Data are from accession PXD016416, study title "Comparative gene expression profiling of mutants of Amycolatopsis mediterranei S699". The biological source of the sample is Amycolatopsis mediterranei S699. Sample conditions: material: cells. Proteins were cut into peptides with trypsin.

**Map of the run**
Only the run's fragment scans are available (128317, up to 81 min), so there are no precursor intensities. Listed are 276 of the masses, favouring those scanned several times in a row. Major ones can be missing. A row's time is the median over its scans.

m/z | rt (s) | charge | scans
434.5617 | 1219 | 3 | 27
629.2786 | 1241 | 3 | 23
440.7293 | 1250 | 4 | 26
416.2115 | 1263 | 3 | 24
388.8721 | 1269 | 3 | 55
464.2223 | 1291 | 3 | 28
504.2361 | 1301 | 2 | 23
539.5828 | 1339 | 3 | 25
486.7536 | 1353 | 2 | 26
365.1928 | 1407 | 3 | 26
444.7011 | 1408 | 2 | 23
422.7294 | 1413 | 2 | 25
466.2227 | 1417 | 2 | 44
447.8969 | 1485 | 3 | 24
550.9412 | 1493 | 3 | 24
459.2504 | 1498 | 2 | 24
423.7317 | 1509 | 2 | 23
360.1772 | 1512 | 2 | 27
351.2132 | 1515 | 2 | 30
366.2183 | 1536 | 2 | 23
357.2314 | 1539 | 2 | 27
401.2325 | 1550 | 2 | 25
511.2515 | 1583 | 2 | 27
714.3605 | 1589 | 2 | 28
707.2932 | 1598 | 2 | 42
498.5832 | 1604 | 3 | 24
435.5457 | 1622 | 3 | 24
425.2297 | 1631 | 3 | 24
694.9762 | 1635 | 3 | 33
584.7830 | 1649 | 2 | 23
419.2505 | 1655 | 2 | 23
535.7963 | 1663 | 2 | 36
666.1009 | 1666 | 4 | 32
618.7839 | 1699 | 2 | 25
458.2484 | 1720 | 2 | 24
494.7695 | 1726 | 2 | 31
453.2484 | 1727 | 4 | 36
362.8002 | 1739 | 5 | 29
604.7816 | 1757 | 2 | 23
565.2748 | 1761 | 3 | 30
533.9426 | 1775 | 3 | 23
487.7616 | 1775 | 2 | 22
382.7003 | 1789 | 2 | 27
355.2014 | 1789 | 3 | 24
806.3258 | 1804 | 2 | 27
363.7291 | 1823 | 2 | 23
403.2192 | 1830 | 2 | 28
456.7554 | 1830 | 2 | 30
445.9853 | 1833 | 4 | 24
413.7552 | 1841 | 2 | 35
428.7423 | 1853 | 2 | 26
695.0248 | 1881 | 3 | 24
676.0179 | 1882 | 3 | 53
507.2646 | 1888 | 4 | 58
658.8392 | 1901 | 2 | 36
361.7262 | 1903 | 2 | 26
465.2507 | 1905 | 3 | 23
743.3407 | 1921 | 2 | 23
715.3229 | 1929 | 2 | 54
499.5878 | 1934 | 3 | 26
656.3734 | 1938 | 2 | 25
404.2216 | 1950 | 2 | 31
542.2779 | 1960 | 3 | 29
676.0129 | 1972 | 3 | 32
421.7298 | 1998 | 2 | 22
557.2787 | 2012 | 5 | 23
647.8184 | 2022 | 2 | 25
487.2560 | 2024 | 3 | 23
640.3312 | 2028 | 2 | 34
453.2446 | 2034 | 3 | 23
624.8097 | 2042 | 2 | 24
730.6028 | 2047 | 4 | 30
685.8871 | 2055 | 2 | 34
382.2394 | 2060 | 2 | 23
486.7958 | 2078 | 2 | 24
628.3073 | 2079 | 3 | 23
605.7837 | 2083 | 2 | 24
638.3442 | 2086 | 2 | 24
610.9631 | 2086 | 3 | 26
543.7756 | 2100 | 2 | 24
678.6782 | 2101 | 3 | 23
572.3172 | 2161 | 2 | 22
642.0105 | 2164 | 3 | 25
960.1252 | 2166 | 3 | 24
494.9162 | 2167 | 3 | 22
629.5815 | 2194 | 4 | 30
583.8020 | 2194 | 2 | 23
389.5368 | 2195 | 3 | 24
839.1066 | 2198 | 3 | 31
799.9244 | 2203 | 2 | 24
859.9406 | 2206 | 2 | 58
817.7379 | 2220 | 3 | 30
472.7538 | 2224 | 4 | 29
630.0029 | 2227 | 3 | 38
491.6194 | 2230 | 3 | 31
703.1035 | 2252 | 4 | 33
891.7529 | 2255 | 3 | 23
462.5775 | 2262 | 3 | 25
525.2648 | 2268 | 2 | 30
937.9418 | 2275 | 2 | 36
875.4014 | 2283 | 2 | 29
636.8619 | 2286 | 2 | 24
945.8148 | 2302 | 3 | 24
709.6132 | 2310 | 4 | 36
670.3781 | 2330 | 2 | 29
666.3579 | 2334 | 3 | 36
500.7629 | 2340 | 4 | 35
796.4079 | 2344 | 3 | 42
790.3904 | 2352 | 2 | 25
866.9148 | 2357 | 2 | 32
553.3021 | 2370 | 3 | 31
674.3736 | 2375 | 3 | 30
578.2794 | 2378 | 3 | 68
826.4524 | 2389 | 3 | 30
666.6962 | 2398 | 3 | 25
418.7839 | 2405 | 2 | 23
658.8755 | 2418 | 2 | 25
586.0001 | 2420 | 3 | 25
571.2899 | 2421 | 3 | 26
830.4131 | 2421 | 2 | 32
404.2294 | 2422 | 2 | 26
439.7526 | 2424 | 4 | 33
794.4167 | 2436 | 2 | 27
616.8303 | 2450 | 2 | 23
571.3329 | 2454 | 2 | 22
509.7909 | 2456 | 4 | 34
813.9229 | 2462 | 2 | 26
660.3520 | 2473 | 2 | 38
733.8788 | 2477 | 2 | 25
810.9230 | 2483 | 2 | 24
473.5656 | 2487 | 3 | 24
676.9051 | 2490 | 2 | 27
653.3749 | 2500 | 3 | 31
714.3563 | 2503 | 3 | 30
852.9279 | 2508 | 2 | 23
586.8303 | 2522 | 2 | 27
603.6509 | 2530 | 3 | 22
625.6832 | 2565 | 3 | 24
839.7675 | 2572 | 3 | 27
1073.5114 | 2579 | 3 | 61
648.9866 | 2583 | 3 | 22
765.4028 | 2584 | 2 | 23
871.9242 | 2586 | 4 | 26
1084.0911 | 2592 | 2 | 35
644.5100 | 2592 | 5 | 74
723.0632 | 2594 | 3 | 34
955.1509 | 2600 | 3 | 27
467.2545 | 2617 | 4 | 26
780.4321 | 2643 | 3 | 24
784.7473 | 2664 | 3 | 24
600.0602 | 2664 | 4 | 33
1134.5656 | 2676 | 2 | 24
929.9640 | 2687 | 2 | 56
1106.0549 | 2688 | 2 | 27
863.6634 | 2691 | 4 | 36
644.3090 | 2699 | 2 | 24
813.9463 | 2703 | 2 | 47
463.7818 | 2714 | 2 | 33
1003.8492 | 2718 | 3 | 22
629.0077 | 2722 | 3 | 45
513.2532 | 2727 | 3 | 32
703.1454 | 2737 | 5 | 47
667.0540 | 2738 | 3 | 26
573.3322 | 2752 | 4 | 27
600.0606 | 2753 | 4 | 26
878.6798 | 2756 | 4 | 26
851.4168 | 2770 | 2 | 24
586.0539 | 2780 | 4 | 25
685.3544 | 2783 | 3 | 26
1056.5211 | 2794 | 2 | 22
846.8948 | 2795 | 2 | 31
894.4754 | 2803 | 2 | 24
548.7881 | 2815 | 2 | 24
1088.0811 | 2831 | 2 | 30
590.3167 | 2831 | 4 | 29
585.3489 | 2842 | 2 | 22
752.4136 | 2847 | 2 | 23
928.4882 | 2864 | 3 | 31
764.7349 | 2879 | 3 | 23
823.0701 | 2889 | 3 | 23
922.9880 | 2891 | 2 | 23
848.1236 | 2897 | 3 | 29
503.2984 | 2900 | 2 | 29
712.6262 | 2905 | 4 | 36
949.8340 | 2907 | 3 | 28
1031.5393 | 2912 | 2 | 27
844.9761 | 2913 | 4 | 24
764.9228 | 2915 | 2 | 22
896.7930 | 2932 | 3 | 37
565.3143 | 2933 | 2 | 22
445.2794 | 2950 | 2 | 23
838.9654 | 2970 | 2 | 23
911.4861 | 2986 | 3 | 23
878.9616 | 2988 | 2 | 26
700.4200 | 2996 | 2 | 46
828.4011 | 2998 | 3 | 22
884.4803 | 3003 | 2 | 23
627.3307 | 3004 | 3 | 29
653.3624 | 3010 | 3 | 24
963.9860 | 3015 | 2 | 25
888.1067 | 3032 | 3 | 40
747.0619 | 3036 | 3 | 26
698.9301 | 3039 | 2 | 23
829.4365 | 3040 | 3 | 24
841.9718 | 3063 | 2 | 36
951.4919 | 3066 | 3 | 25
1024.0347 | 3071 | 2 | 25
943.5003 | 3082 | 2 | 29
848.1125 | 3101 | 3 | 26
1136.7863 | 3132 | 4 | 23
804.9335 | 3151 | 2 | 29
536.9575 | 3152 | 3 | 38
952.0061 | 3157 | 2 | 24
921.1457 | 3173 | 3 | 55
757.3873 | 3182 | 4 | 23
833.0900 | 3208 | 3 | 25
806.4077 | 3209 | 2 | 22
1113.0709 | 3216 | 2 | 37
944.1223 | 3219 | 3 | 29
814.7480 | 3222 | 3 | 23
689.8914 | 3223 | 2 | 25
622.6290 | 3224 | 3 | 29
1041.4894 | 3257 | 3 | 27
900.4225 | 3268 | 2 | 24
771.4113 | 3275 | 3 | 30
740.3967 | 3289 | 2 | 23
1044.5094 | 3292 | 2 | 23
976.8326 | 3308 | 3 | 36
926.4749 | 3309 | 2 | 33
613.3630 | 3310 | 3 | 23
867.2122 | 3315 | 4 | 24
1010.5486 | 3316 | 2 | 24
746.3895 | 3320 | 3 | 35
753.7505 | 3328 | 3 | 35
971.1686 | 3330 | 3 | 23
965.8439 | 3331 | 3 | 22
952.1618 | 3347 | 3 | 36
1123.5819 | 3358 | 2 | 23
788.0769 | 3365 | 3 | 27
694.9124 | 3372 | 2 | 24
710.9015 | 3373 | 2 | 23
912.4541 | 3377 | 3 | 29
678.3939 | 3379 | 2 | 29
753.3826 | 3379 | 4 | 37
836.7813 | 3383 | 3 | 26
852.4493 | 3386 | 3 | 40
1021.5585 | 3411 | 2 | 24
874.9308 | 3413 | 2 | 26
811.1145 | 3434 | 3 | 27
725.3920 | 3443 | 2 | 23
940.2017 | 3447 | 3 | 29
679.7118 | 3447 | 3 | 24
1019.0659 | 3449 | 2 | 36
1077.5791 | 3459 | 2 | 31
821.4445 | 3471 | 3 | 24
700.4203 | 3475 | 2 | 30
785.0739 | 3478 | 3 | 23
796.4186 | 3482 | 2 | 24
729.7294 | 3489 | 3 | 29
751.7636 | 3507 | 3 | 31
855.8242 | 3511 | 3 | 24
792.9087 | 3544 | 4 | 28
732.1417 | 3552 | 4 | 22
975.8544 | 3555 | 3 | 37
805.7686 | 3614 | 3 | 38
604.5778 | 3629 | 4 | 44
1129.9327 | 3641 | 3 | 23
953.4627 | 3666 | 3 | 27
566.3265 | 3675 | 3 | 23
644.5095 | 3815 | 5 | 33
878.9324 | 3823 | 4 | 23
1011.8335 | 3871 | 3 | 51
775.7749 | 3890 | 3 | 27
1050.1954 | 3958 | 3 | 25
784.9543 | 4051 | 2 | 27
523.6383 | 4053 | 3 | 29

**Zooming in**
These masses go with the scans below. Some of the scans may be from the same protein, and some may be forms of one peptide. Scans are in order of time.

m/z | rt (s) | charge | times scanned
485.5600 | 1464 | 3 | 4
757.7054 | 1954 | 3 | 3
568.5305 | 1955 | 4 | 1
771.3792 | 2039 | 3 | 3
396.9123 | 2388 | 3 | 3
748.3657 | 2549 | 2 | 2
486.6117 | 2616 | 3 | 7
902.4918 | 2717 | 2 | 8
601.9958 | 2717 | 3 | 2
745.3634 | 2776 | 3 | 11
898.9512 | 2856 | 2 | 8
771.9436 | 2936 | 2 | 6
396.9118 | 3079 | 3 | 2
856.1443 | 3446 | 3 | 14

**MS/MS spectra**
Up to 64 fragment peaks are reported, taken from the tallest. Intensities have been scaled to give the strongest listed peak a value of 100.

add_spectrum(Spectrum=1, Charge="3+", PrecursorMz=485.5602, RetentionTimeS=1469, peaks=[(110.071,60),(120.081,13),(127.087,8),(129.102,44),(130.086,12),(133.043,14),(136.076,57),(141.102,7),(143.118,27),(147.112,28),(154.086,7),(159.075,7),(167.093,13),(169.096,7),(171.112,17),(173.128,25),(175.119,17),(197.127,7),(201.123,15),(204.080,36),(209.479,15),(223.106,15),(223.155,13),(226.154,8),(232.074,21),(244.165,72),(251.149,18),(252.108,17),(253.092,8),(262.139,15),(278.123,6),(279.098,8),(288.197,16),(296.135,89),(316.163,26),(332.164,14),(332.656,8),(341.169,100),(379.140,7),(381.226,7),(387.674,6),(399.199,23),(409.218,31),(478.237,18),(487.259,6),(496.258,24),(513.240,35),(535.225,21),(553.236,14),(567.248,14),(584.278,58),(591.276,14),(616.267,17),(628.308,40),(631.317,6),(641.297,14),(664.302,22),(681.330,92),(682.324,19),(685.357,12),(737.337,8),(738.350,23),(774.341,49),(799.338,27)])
Peak assignments: 147.11 y1 +K | 262.14 y2 +D | 399.20 y3 +H | 513.24 y4 +N | 584.28 y5 +A | 681.33 y6 +P | 341.17 y6²⁺ | 159.08 b2 +TG | 296.14 b3 +H | 409.22 b4 +I | 774.34 b7 +SYD | 387.67 b7²⁺ | 129.10 y1-H2O | 130.09 y1-NH3 | 567.25 y5-NH3 | 664.30 y6-NH3 | 332.16 y6-H2O²⁺ | 332.66 y6-NH3²⁺ | 278.12 b3-H2O | 478.24 b5-H2O | 641.30 b6-H2O | 381.23 a4 | 141.10 int(PA-CO) | 169.10 int(PA) | 173.13 int(IS-CO) | 201.12 int(IS) | 223.16 int(HI-CO) | 251.15 int(HI) | 252.11 int(NH) | 253.09 int(HD) | 279.10 int(YD) | 535.23 int(PANHD) | 110.07 imm(H) | 136.08 imm(Y)
Leading candidate: TGHISYDPANHDK [secure]
From: 2-oxoglutarate ferredoxin oxidoreductase subunit alpha (RAM_02775, A0A9R0NR10)

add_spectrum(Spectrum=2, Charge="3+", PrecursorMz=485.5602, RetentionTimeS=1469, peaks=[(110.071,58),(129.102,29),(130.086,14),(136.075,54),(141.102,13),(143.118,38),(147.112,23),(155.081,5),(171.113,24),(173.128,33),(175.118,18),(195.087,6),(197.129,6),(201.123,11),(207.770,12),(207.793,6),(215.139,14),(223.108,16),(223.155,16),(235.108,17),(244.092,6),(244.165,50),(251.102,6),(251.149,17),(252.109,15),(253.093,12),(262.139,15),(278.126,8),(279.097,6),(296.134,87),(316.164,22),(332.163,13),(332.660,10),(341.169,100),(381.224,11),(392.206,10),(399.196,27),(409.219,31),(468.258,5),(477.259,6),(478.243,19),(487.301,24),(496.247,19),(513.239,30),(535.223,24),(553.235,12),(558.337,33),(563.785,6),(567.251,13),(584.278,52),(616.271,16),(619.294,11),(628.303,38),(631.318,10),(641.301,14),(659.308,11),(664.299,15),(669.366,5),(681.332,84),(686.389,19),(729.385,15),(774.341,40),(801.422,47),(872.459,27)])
The same precursor as scan 1 and at about the same time. The peaks in common include that scan's b7, y1, y2, y3, y4, y5, y6 and y6²⁺.
Peak assignments: 147.11 y1 +K | 262.14 y2 +D | 399.20 y3 +H | 513.24 y4 +N | 584.28 y5 +A | 681.33 y6 +P | 341.17 y6²⁺ | 296.13 b3 +TGH | 409.22 b4 +I | 496.25 b5 +S | 659.31 b6 +Y | 774.34 b7 +D | 129.10 y1-H2O | 130.09 y1-NH3 | 567.25 y5-NH3 | 664.30 y6-NH3 | 332.16 y6-H2O²⁺ | 332.66 y6-NH3²⁺ | 278.13 b3-H2O | 478.24 b5-H2O | 641.30 b6-H2O | 381.22 a4 | 468.26 a5 | 631.32 a6 | 173.13 int(IS-CO) | 195.09 int(GH) | 201.12 int(IS) | 223.11 int(SY-CO) | 223.16 int(HI-CO) | 251.10 int(SY) | 251.15 int(HI) | 252.11 int(NH) | 253.09 int(HD) | 279.10 int(YD) | 535.22 int(PANHD) | 110.07 imm(H) | 136.08 imm(Y)
Leading candidate: TGHISYDPANHDK [secure]
From: 2-oxoglutarate ferredoxin oxidoreductase subunit alpha (RAM_02775, A0A9R0NR10)
Another precursor seems to contribute: VADQAAIQR, charge 2, m/z 486.27; its peaks: 171.11 b2 | 175.12 y1 | 487.30 y4 | 558.34 y5 | 686.39 y6 | 801.42 y7 | 872.46 y8

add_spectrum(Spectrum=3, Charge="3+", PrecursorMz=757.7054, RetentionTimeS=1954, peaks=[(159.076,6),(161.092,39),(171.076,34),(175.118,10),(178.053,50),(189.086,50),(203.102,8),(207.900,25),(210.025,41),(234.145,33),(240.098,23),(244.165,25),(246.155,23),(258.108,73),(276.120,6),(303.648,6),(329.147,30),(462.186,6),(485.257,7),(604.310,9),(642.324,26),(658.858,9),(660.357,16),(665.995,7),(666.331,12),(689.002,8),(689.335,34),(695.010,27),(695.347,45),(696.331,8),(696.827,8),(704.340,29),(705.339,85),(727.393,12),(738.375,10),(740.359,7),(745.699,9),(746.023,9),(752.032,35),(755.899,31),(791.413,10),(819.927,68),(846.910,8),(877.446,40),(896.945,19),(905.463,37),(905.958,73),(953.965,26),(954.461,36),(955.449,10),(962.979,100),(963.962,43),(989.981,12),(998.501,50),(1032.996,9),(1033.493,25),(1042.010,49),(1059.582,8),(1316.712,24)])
Peak assignments: 234.15 y2 +SK | 660.36 y6 | 1059.58 y10 | 1316.71 y13 +GSL | 658.86 y13²⁺ | 727.39 y14²⁺ +H | 755.90 y15²⁺ +G | 791.41 y16²⁺ +A | 819.93 y17²⁺ +G | 877.45 y18²⁺ +N(deam) | 905.96 y19²⁺ +G | 962.98 y20²⁺ +N | 998.50 y21²⁺ +A | 1042.01 y22²⁺ +S | 695.01 y22³⁺ | 189.09 b2 +ST | 276.12 b3 +S | 896.95 y19-H2O²⁺ | 953.97 y20-H2O²⁺ | 954.46 y20-NH3²⁺ | 989.98 y21-NH3²⁺ | 1033.00 y22-H2O²⁺ | 1033.49 y22-NH3²⁺ | 171.08 b2-H2O | 258.11 b3-H2O | 329.15 b4-H2O | 161.09 a2 | 752.03 precursor-NH3³⁺ | 159.08 int(SA) | 695.35 y22³⁺+i
Leading candidate: STSANGN(deam)GAGHGSLAATRPTEVSK [probable]; else STSAN(deam)GNGAGHGSLAATRPTEVSK [outside chance]
The site of the modification is ambiguous.
From: 2-oxoglutarate ferredoxin oxidoreductase subunit alpha (RAM_02775, A0A9R0NR10)

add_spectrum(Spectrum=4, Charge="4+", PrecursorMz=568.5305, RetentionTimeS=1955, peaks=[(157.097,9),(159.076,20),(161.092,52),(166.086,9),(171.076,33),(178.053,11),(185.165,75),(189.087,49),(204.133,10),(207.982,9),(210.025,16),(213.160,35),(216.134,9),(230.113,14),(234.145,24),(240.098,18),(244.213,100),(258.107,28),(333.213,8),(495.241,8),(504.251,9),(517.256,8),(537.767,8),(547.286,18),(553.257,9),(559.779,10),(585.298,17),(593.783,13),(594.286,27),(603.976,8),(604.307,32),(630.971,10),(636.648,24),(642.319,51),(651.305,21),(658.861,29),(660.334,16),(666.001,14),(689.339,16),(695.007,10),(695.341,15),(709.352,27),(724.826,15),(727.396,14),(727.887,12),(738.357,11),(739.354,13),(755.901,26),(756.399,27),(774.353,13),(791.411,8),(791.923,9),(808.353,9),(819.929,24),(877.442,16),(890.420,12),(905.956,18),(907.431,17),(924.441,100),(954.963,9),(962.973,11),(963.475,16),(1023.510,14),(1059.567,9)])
Same neutral mass as scan 3, in a different charge state and at about the same time. Recurring here: that scan's y14²⁺, y15²⁺, y16²⁺, y17²⁺, y18²⁺, y19²⁺, y20²⁺ and y22³⁺.
Peak assignments: 234.15 y2 +SK | 333.21 y3 +V | 1059.57 y10 | 658.86 y13²⁺ +GSL | 727.40 y14²⁺ +H | 755.90 y15²⁺ +G | 791.41 y16²⁺ +A | 819.93 y17²⁺ +G | 877.44 y18²⁺ +N(deam) | 585.30 y18³⁺ | 905.96 y19²⁺ +G | 604.31 y19³⁺ | 962.97 y20²⁺ +N | 642.32 y20³⁺ | 666.00 y21³⁺ +A | 695.01 y22³⁺ +S | 189.09 b2 +ST | 216.13 y2-H2O | 171.08 b2-H2O | 258.11 b3-H2O | 161.09 a2 | 695.34 y22³⁺+i | 756.40 y15²⁺+i | 963.48 y20²⁺+i
Leading candidate: STSANGN(deam)GAGHGSLAATRPTEVSK [probable]
From: 2-oxoglutarate ferredoxin oxidoreductase subunit alpha (RAM_02775, A0A9R0NR10)

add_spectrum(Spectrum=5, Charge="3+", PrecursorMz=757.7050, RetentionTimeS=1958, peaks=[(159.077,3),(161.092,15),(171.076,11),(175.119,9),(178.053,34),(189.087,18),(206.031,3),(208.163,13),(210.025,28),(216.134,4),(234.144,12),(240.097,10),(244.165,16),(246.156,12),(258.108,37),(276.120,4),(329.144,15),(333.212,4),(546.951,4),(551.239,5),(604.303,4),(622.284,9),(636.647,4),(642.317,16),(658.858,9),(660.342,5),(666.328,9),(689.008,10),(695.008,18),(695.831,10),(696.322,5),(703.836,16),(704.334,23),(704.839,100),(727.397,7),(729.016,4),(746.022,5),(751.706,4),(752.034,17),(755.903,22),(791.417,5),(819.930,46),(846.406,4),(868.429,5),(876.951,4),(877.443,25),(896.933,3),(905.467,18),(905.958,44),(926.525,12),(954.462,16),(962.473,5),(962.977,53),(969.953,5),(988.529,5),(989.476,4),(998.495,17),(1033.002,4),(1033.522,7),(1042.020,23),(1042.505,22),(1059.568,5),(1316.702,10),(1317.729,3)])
Same neutral mass as scan 4, at another charge and at about the same time. Shared peaks include that scan's y14²⁺, y15²⁺, y16²⁺, y17²⁺, y18²⁺, y19²⁺, y20²⁺ and y22³⁺.
Peak assignments: 234.14 y2 +SK | 333.21 y3 +V | 988.53 y9 | 1059.57 y10 +A | 1316.70 y13 +GSL | 658.86 y13²⁺ | 727.40 y14²⁺ +H | 755.90 y15²⁺ +G | 791.42 y16²⁺ +A | 819.93 y17²⁺ +G | 877.44 y18²⁺ +N(deam) | 905.96 y19²⁺ +G | 962.98 y20²⁺ +N | 998.50 y21²⁺ +A | 1042.02 y22²⁺ +S | 695.01 y22³⁺ | 189.09 b2 +ST | 276.12 b3 +S | 969.95 b21²⁺ | 216.13 y2-H2O | 868.43 y18-H2O²⁺ | 896.93 y19-H2O²⁺ | 954.46 y20-NH3²⁺ | 989.48 y21-H2O²⁺ | 1033.00 y22-H2O²⁺ | 171.08 b2-H2O | 258.11 b3-H2O | 329.14 b4-H2O | 846.41 b19-NH3²⁺ | 161.09 a2 | 751.71 precursor-H2O³⁺ | 752.03 precursor-NH3³⁺ | 159.08 int(SA)
Leading candidate: STSANGN(deam)GAGHGSLAATRPTEVSK [probable]; else STSAN(deam)GNGAGHGSLAATRPTEVSK [outside chance]
The site of the modification is ambiguous.
From: 2-oxoglutarate ferredoxin oxidoreductase subunit alpha (RAM_02775, A0A9R0NR10)

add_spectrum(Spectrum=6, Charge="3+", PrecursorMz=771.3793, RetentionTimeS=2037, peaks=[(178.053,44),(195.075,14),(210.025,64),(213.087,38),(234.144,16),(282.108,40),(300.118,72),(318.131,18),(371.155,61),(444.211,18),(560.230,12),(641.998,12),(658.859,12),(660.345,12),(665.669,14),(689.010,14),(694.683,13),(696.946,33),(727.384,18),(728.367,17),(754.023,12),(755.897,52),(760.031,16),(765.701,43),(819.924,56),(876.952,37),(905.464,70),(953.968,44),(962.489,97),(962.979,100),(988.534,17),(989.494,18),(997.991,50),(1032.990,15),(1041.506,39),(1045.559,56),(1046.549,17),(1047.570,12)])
Against scan 3, this peptide measures about 41.02 Da heavier. The peaks in common include scan 3's y2, y6, y13²⁺, y14²⁺, y15²⁺ and y17²⁺.
Peak assignments: 234.14 y2 +SK | 660.35 y6 | 988.53 y9 +ATR | 658.86 y13²⁺ | 727.38 y14²⁺ +H | 755.90 y15²⁺ +G | 819.92 y17²⁺ +GA | 876.95 y18²⁺ +N | 905.46 y19²⁺ +G | 962.49 y20²⁺ +N | 997.99 y21²⁺ +A | 665.67 y21³⁺ | 1041.51 y22²⁺ +S | 694.68 y22³⁺ | 318.13 b3 +(ac)-STS | 560.23 b6 +ANG | 953.97 y20-NH3²⁺ | 989.49 y21-NH3²⁺ | 1032.99 y22-NH3²⁺ | 213.09 b2-H2O | 300.12 b3-H2O | 371.16 b4-H2O | 765.70 precursor-NH3³⁺
Leading candidate: (ac)-STSANGNGAGHGSLAATRPTEVSK [secure]
From: 2-oxoglutarate ferredoxin oxidoreductase subunit alpha (RAM_02775, A0A9R0NR10)

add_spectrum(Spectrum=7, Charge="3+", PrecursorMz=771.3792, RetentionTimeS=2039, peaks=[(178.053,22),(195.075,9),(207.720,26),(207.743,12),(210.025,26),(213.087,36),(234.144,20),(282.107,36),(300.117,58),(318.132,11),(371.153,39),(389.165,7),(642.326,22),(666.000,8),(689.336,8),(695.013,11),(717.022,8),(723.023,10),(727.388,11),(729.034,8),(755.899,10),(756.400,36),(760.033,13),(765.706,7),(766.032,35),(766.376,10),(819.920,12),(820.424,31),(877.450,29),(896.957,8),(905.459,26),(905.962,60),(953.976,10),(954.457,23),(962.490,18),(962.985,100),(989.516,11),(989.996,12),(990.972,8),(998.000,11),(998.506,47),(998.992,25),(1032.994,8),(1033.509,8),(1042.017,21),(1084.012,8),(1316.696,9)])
The same precursor as scan 6 and at about the same time. The peaks in common include that scan's b3, y2, y14²⁺, y15²⁺, y17²⁺, y19²⁺, y20²⁺ and y21²⁺.
Peak assignments: 234.14 y2 +SK | 727.39 y14²⁺ | 755.90 y15²⁺ +G | 819.92 y17²⁺ +GA | 905.46 y19²⁺ +GN | 962.49 y20²⁺ +N | 998.00 y21²⁺ +A | 318.13 b3 +(ac)-STS | 389.17 b4 +A | 953.98 y20-NH3²⁺ | 1032.99 y22-NH3²⁺ | 213.09 b2-H2O | 300.12 b3-H2O | 371.15 b4-H2O | 765.71 precursor-NH3³⁺
Leading candidate: (ac)-STSANGNGAGHGSLAATRPTEVSK [probable]
From: 2-oxoglutarate ferredoxin oxidoreductase subunit alpha (RAM_02775, A0A9R0NR10)

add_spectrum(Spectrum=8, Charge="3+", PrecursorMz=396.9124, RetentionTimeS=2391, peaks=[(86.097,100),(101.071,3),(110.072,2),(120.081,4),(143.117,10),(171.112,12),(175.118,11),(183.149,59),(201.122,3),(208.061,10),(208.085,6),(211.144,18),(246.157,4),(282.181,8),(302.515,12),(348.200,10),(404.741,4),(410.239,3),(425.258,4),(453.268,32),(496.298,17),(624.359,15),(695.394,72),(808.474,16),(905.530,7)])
Peak assignments: 175.12 y1 +R | 425.26 y3 +HL | 496.30 y4 +A | 624.36 y5 +Q | 695.39 y6 +A | 348.20 y6²⁺ | 808.47 y7 +I | 404.74 y7²⁺ | 905.53 y8 +P | 453.27 y8²⁺ | 302.52 y8³⁺ | 171.11 b2 +LG | 143.12 a2 | 183.15 int(LP-CO) | 211.14 int(LP) | 282.18 int(PIA) | 410.24 int(PIAQ) | 86.10 imm(L/I) | 101.07 imm(Q) | 110.07 imm(H)
Leading candidate: LGLPIAQAHLR [secure]
From: 2-oxoglutarate ferredoxin oxidoreductase subunit alpha (RAM_02775, A0A9R0NR10)

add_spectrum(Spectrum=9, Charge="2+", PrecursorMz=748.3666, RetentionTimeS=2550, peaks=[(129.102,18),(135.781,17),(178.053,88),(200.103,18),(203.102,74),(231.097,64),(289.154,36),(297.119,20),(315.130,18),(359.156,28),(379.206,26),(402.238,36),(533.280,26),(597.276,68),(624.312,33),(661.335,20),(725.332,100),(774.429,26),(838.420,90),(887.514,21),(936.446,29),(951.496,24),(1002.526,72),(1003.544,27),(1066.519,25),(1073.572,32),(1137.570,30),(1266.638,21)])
Peak assignments: 379.21 y3 +FGR | 597.28 y5 +AM(ox) | 725.33 y6 +Q | 838.42 y7 +L | 951.50 y8 +L | 1066.52 y9 +D | 1137.57 y10 +A | 231.10 b2 +TE | 359.16 b3 +Q | 533.28 y5-CH4SO | 661.34 y6-CH4SO | 1002.53 y9-CH4SO | 1073.57 y10-CH4SO | 624.31 y11-H2O²⁺ | 203.10 a2 | 200.10 int(QA) | 315.13 int(QAD)
Leading candidate: TEQADLLQAM(ox)FGR [secure]
From: 2-oxoglutarate ferredoxin oxidoreductase subunit alpha (RAM_02775, A0A9R0NR10)

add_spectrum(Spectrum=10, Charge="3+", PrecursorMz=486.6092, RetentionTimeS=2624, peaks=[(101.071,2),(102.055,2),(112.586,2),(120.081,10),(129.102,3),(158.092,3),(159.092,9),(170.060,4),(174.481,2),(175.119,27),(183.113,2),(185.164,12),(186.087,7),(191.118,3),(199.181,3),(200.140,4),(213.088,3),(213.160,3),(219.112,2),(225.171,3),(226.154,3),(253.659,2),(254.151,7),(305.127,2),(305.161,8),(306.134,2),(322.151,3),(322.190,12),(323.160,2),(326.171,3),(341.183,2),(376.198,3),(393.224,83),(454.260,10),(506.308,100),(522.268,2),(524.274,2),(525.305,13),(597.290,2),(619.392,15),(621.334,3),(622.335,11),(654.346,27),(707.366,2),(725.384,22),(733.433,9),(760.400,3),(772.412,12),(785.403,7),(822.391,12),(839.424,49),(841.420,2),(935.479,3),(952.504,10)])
Peak assignments: 175.12 y1 +R | 322.19 y2 +F | 393.22 y3 +A | 506.31 y4 +L | 253.66 y4²⁺ | 619.39 y5 +I | 733.43 y6 +N | 226.15 b2 +KP | 341.18 b3 +D | 454.26 b4 +I | 525.31 b5 +A | 654.35 b6 +E | 725.38 b7 +A | 839.42 b8 +N | 952.50 b9 +I | 158.09 y1-NH3 | 305.16 y2-NH3 | 376.20 y3-NH3 | 254.15 b5-H2O²⁺ | 707.37 b7-H2O | 822.39 b8-NH3 | 935.48 b9-NH3 | 186.09 int(AN) | 191.12 int(AF-CO) | 213.09 int(PD) | 219.11 int(AF) | 326.17 int(PDI) | 597.29 int(PDIAEA) | 102.06 imm(E) | 120.08 imm(F)
Leading candidate: KPDIAEANILAFR [secure]
From: 2-oxoglutarate ferredoxin oxidoreductase subunit alpha (RAM_02775, A0A9R0NR10)

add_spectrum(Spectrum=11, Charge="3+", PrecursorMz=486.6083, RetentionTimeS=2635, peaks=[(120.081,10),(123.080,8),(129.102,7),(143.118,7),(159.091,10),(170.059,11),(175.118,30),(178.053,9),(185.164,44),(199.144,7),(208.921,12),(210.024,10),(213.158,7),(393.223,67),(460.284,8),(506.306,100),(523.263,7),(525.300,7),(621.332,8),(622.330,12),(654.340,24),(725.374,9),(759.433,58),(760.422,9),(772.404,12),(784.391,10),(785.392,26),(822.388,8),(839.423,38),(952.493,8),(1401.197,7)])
Same precursor as scan 10 and at about the same time. The peaks in common include scan 10's b5, b6, b7, b8, b9, y1, y3 and y4.
Peak assignments: 175.12 y1 +R | 393.22 y3 +AF | 506.31 y4 +L | 525.30 b5 | 654.34 b6 +E | 725.37 b7 +A | 839.42 b8 +N | 952.49 b9 +I | 822.39 b8-NH3 | 120.08 imm(F)
Leading candidate: KPDIAEANILAFR [secure]
From: 2-oxoglutarate ferredoxin oxidoreductase subunit alpha (RAM_02775, A0A9R0NR10)

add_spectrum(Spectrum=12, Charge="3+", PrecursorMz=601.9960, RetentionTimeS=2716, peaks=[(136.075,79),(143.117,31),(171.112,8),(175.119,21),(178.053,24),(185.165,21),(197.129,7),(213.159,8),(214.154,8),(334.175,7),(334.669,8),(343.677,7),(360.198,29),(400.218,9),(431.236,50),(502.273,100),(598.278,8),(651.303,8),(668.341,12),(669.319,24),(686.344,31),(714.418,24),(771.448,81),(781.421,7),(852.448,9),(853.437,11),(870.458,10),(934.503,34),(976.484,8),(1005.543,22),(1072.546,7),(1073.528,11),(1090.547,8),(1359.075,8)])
Peak assignments: 175.12 y1 +R | 360.20 y3 +GQ | 431.24 y4 +A | 502.27 y5 +A | 714.42 y7 +IV | 771.45 y8 +G | 934.50 y9 +Y | 1005.54 y10 +A | 400.22 b4 | 686.34 b7 +NTA | 870.46 b9 +LA | 1090.55 b11 +YG | 598.28 b6-NH3 | 668.34 b7-H2O | 669.32 b7-NH3 | 781.42 b8-H2O | 852.45 b9-H2O | 853.44 b9-NH3 | 1072.55 b11-H2O | 1073.53 b11-NH3 | 214.15 a2 | 143.12 int(GI-CO) | 171.11 int(GI) | 185.17 int(IV-CO) | 213.16 int(IV) | 334.18 int(YGI) | 136.08 imm(Y)
Leading candidate: QITGNTALAYGIVAAGQR [secure]
From: 2-oxoglutarate ferredoxin oxidoreductase subunit alpha (RAM_02775, A0A9R0NR10)

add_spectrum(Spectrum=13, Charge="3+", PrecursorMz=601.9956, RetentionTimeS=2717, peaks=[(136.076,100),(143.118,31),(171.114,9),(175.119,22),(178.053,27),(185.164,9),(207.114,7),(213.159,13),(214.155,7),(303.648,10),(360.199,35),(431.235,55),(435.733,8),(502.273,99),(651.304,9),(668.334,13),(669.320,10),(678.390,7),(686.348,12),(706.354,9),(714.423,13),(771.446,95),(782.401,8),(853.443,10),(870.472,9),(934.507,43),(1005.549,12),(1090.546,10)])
The same precursor as scan 12 and at about the same time. Shared peaks include scan 12's y1, y3, y4, y5, y7, y8, y9 and y10.
Peak assignments: 175.12 y1 +R | 360.20 y3 +GQ | 431.24 y4 +A | 502.27 y5 +A | 714.42 y7 +IV | 771.45 y8 +G | 934.51 y9 +Y | 1005.55 y10 +A | 686.35 b7 | 870.47 b9 +LA | 1090.55 b11 +YG | 668.33 b7-H2O | 669.32 b7-NH3 | 782.40 b8-NH3 | 853.44 b9-NH3 | 214.16 a2 | 143.12 int(GI-CO) | 171.11 int(GI) | 185.16 int(IV-CO) | 213.16 int(IV) | 136.08 imm(Y)
Leading candidate: QITGNTALAYGIVAAGQR [secure]
From: 2-oxoglutarate ferredoxin oxidoreductase subunit alpha (RAM_02775, A0A9R0NR10)

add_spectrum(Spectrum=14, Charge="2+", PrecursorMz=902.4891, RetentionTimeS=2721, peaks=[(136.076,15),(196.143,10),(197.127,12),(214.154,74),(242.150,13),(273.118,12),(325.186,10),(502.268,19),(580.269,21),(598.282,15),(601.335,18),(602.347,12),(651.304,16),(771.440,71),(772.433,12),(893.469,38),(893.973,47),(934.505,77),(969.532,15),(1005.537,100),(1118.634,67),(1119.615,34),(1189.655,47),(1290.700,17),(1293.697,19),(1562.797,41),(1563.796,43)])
The same neutral mass as scan 13, at another charge and at about the same time. Shared peaks include that scan's y5, y8, y9 and y10.
Peak assignments: 502.27 y5 | 601.34 y6 +V | 771.44 y8 +GI | 934.51 y9 +Y | 1005.54 y10 +A | 1189.66 y12 +AL | 1290.70 y13 +T | 242.15 b2 +QI | 325.19 b3-H2O | 598.28 b6-NH3 | 214.15 a2 | 893.47 precursor-H2O²⁺ | 893.97 precursor-NH3²⁺ | 273.12 int(TGN) | 136.08 imm(Y)
Leading candidate: QITGNTALAYGIVAAGQR [secure]
From: 2-oxoglutarate ferredoxin oxidoreductase subunit alpha (RAM_02775, A0A9R0NR10)

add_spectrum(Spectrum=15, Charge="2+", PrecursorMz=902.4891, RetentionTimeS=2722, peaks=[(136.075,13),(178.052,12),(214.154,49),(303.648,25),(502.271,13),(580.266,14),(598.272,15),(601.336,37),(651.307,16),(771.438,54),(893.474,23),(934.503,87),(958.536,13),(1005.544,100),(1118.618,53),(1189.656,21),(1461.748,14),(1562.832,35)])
Same precursor as scan 14 and at about the same time. Recurring here: scan 14's y5, y6, y8, y9, y10 and y12.
Peak assignments: 502.27 y5 | 601.34 y6 +V | 771.44 y8 +GI | 934.50 y9 +Y | 1005.54 y10 +A | 1118.62 y11 +L | 1189.66 y12 +A | 1461.75 y15 +GNT | 1562.83 y16 +T | 598.27 b6-NH3 | 214.15 a2 | 893.47 precursor-H2O²⁺ | 136.08 imm(Y)
Leading candidate: QITGNTALAYGIVAAGQR [probable]
From: 2-oxoglutarate ferredoxin oxidoreductase subunit alpha (RAM_02775, A0A9R0NR10)

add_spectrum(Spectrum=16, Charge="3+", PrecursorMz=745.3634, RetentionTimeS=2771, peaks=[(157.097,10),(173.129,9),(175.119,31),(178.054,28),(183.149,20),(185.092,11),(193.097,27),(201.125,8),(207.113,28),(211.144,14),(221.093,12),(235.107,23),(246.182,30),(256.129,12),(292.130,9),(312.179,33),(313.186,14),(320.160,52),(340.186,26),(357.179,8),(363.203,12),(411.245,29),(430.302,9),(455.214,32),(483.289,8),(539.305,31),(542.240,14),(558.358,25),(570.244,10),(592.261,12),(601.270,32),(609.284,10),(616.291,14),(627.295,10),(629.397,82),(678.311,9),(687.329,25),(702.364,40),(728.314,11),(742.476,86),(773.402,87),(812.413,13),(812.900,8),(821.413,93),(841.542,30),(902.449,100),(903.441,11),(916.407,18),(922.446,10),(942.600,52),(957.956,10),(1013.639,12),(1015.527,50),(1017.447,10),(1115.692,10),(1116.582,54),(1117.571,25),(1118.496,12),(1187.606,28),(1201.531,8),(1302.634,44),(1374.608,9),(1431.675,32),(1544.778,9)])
Peak assignments: 175.12 y1 +R | 312.18 y2 +H | 411.25 y3 +V | 539.31 y4 +Q | 702.36 y5 +Y | 773.40 y6 +A | 902.45 y7 +E | 1015.53 y8 +L | 1116.58 y9 +T | 1187.61 y10 +A | 1302.63 y11 +D | 1431.68 y12 +E | 1544.78 y13 +L | 821.41 y14²⁺ +P | 922.45 y16²⁺ +SD | 957.96 y17²⁺ +A | 157.10 b2 +VG | 320.16 b3 +Y | 1118.50 b11 | 812.41 y14-H2O²⁺ | 812.90 y14-NH3²⁺ | 1201.53 b12-H2O | 183.15 int(PL-CO) | 193.10 int(GY-CO) | 207.11 int(YA-CO) | 211.14 int(PL) | 221.09 int(GY) | 235.11 int(YA) | 292.13 int(YQ) | 340.19 int(PLE) | 455.21 int(DPLE) | 627.30 int(PLEDAT)
Leading candidate: VGYASDPLEDATLEAYQVHR [secure]
From: 2-oxoglutarate ferredoxin oxidoreductase subunit alpha (RAM_02775, A0A9R0NR10)

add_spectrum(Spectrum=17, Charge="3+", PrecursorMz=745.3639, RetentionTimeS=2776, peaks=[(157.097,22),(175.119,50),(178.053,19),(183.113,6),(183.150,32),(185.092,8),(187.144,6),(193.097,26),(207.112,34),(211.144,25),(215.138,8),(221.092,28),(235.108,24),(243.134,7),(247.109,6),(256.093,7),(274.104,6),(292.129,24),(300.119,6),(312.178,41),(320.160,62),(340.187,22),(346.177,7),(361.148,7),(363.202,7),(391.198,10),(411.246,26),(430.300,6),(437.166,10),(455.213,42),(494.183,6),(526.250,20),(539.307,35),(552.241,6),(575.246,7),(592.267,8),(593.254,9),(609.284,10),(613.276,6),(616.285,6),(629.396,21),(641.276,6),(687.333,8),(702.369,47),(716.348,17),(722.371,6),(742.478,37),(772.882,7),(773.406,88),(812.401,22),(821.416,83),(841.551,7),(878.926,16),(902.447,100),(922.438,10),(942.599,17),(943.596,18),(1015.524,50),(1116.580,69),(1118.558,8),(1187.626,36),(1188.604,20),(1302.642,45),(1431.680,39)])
The same precursor as scan 16 and at about the same time. Shared peaks include that scan's y7, y8, y9, y10, y11, y12, y14²⁺ and y16²⁺.
Peak assignments: 175.12 y1 +R | 312.18 y2 +H | 411.25 y3 +V | 539.31 y4 +Q | 702.37 y5 +Y | 773.41 y6 +A | 902.45 y7 +E | 1015.52 y8 +L | 1116.58 y9 +T | 1187.63 y10 +A | 1302.64 y11 +D | 1431.68 y12 +E | 716.35 y12²⁺ | 772.88 y13²⁺ +L | 821.42 y14²⁺ +P | 878.93 y15²⁺ +D | 922.44 y16²⁺ +S | 157.10 b2 +VG | 320.16 b3 +Y | 391.20 b4 +A | 593.25 b6 +SD | 812.40 y14-H2O²⁺ | 575.25 b6-H2O | 363.20 a4 | 183.15 int(PL-CO) | 187.14 int(TL-CO) | 193.10 int(GY-CO) | 207.11 int(YA-CO) | 211.14 int(PL) | 215.14 int(TL) | 221.09 int(GY) | 235.11 int(YA) | 243.13 int(LE) | 256.09 int(ASD-H2O) | 274.10 int(ASD) | 292.13 int(YQ) | 300.12 int(SDP) | 340.19 int(PLE) | 437.17 int(YASD) | 455.21 int(DPLE) | 526.25 int(PLEDA)
Leading candidate: VGYASDPLEDATLEAYQVHR [secure]
From: 2-oxoglutarate ferredoxin oxidoreductase subunit alpha (RAM_02775, A0A9R0NR10)

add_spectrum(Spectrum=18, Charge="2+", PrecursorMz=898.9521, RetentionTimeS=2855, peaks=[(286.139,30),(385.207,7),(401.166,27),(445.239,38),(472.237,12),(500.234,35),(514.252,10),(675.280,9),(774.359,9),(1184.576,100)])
Peak assignments: 445.24 y5 | 774.36 y8 +VDD | 1184.58 y12 | 286.14 b3 +IDG | 514.25 b5 +ID | 385.21 int(GIDV) | 401.17 int(DGID)
Leading candidate: IDGIDVPDVVVDDPSGGK [probable]
From: 2-oxoglutarate ferredoxin oxidoreductase subunit alpha (RAM_02775, A0A9R0NR10)

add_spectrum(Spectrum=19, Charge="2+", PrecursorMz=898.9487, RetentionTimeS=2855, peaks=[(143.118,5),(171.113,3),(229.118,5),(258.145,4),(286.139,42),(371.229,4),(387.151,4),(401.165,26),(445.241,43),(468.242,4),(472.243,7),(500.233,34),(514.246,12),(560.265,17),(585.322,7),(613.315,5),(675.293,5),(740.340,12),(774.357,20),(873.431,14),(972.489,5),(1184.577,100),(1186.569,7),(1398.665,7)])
The same precursor as scan 18 and at about the same time. Shared peaks include scan 18's b3, b5, y5, y8 and y12.
Peak assignments: 445.24 y5 | 560.27 y6 +D | 675.29 y7 +D | 774.36 y8 +V | 873.43 y9 +V | 972.49 y10 +V | 1184.58 y12 +PD | 1398.67 y14 +DV | 229.12 b2 +ID | 286.14 b3 +G | 514.25 b5 +ID | 613.32 b6 +V | 258.15 a3 | 585.32 a6 | 143.12 int(GI-CO) | 171.11 int(GI) | 401.17 int(DGID)
Leading candidate: IDGIDVPDVVVDDPSGGK [secure]
From: 2-oxoglutarate ferredoxin oxidoreductase subunit alpha (RAM_02775, A0A9R0NR10)

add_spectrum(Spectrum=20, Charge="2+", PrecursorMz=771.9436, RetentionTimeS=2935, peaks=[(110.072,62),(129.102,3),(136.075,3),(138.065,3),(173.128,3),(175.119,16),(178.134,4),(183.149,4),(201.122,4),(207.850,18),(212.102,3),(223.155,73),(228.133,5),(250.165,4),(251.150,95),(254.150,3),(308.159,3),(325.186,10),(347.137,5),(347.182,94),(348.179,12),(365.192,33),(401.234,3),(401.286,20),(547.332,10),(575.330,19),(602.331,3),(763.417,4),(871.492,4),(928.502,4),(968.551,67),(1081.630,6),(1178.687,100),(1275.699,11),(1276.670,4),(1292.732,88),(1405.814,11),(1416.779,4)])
Peak assignments: 175.12 y1 +R | 401.29 y3 +IL | 871.49 y8 | 968.55 y9 +P | 1081.63 y10 +L | 1178.69 y11 +P | 1292.73 y12 +N | 1405.81 y13 +L | 251.15 b2 +HL | 365.19 b3 +N | 575.33 b5 +PL | 1275.70 y12-NH3 | 347.18 b3-H2O | 223.16 a2 | 547.33 a5 | 212.10 int(NP) | 228.13 int(LN) | 325.19 int(LNP) | 110.07 imm(H)
Leading candidate: HLNPLPANLGDILR [secure]
From: 2-oxoglutarate ferredoxin oxidoreductase subunit alpha (RAM_02775, A0A9R0NR10)

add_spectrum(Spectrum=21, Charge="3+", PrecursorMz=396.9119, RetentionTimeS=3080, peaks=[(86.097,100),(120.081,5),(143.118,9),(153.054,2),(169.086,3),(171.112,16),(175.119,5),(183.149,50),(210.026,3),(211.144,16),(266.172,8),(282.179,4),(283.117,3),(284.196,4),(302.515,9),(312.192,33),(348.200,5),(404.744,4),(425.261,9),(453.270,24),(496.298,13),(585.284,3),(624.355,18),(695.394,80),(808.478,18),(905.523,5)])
Same precursor as scan 8, but 11 min later. Shared peaks include that scan's y5, y6, y6²⁺, y7, y7²⁺, y8, y8²⁺ and y8³⁺.
Peak assignments: 175.12 y1 +R | 425.26 y3 +HL | 496.30 y4 +A | 624.36 y5 +Q | 695.39 y6 +A | 348.20 y6²⁺ | 808.48 y7 +I | 404.74 y7²⁺ | 905.52 y8 +P | 453.27 y8²⁺ | 302.52 y8³⁺ | 171.11 b2 +LG | 284.20 b3 +L | 143.12 a2 | 183.15 int(LP-CO) | 211.14 int(LP) | 282.18 int(PIA) | 86.10 imm(L/I)
Leading candidate: LGLPIAQAHLR [secure]
From: 2-oxoglutarate ferredoxin oxidoreductase subunit alpha (RAM_02775, A0A9R0NR10)

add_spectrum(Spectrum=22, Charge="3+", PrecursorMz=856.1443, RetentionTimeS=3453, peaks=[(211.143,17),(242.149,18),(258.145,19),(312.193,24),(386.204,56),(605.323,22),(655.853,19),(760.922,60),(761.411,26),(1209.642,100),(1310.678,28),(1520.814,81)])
Peak assignments: 1209.64 y11 | 605.32 y11²⁺ | 1310.68 y12 +T | 655.85 y12²⁺ | 1520.81 y14 +PI | 760.92 y14²⁺ | 258.15 b3 +SGL | 386.20 b4 +Q | 211.14 int(PI) | 242.15 int(LQ) | 312.19 int(PIT)
Leading candidate: SGLQILLGTYPITPASDILHELSK [uncertain]
From: 2-oxoglutarate ferredoxin oxidoreductase subunit alpha (RAM_02775, A0A9R0NR10), if the peptide is right

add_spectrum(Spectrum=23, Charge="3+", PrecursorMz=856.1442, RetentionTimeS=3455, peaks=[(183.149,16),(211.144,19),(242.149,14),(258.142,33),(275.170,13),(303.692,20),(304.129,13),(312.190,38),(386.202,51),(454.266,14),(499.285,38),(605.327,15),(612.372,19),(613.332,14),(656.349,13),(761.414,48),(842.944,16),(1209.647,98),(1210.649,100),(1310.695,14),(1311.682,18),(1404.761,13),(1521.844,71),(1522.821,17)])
Peak assignments: 613.33 y5 | 1209.65 y11 | 605.33 y11²⁺ | 1310.70 y12 +T | 258.14 b3 +SGL | 386.20 b4 +Q | 499.29 b5 +I | 612.37 b6 +L | 1210.65 b23²⁺ | 183.15 int(PI-CO) | 211.14 int(PI) | 242.15 int(LQ) | 312.19 int(PIT)
Leading candidate: SGLQILLGTYPITPASDILHELSK [probable]
From: 2-oxoglutarate ferredoxin oxidoreductase subunit alpha (RAM_02775, A0A9R0NR10)

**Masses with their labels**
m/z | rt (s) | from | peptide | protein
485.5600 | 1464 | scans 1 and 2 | TGHISYDPANHDK | 2-oxoglutarate ferredoxin oxidoreductase subunit alpha (A0A9R0NR10)
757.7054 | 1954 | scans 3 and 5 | STSANGN(deam)GAGHGSLAATRPTEVSK (site uncertain) | 2-oxoglutarate ferredoxin oxidoreductase subunit alpha (A0A9R0NR10)
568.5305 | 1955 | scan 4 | STSANGN(deam)GAGHGSLAATRPTEVSK | 2-oxoglutarate ferredoxin oxidoreductase subunit alpha (A0A9R0NR10)
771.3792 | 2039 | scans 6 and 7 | (ac)-STSANGNGAGHGSLAATRPTEVSK | 2-oxoglutarate ferredoxin oxidoreductase subunit alpha (A0A9R0NR10)
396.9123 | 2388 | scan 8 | LGLPIAQAHLR | 2-oxoglutarate ferredoxin oxidoreductase subunit alpha (A0A9R0NR10)
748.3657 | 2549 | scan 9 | TEQADLLQAM(ox)FGR | 2-oxoglutarate ferredoxin oxidoreductase subunit alpha (A0A9R0NR10)
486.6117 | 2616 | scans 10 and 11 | KPDIAEANILAFR | 2-oxoglutarate ferredoxin oxidoreductase subunit alpha (A0A9R0NR10)
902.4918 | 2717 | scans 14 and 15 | QITGNTALAYGIVAAGQR | 2-oxoglutarate ferredoxin oxidoreductase subunit alpha (A0A9R0NR10)
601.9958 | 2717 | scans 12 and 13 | QITGNTALAYGIVAAGQR | 2-oxoglutarate ferredoxin oxidoreductase subunit alpha (A0A9R0NR10)
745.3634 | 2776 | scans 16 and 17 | VGYASDPLEDATLEAYQVHR | 2-oxoglutarate ferredoxin oxidoreductase subunit alpha (A0A9R0NR10)
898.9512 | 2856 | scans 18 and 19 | IDGIDVPDVVVDDPSGGK | 2-oxoglutarate ferredoxin oxidoreductase subunit alpha (A0A9R0NR10)
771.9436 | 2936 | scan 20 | HLNPLPANLGDILR | 2-oxoglutarate ferredoxin oxidoreductase subunit alpha (A0A9R0NR10)
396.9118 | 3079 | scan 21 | LGLPIAQAHLR | 2-oxoglutarate ferredoxin oxidoreductase subunit alpha (A0A9R0NR10)
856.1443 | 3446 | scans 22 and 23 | SGLQILLGTYPITPASDILHELSK | 2-oxoglutarate ferredoxin oxidoreductase subunit alpha (A0A9R0NR10)

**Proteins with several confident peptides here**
- Scans 1, 2, 3, 4, 5, 6, 7, 8, 9, 10, 11, 12, 13, 14, 15, 16, 17, 18, 19, 20, 21 and 23: 10 peptides of 2-oxoglutarate ferredoxin oxidoreductase subunit alpha (RAM_02775, A0A9R0NR10). These scans cover residues 2-25, 137-156, 211-223, 253-294, 369-381, 494-506, 515-532 and 557-581 of its 641 residues. Scan 22 may belong here too.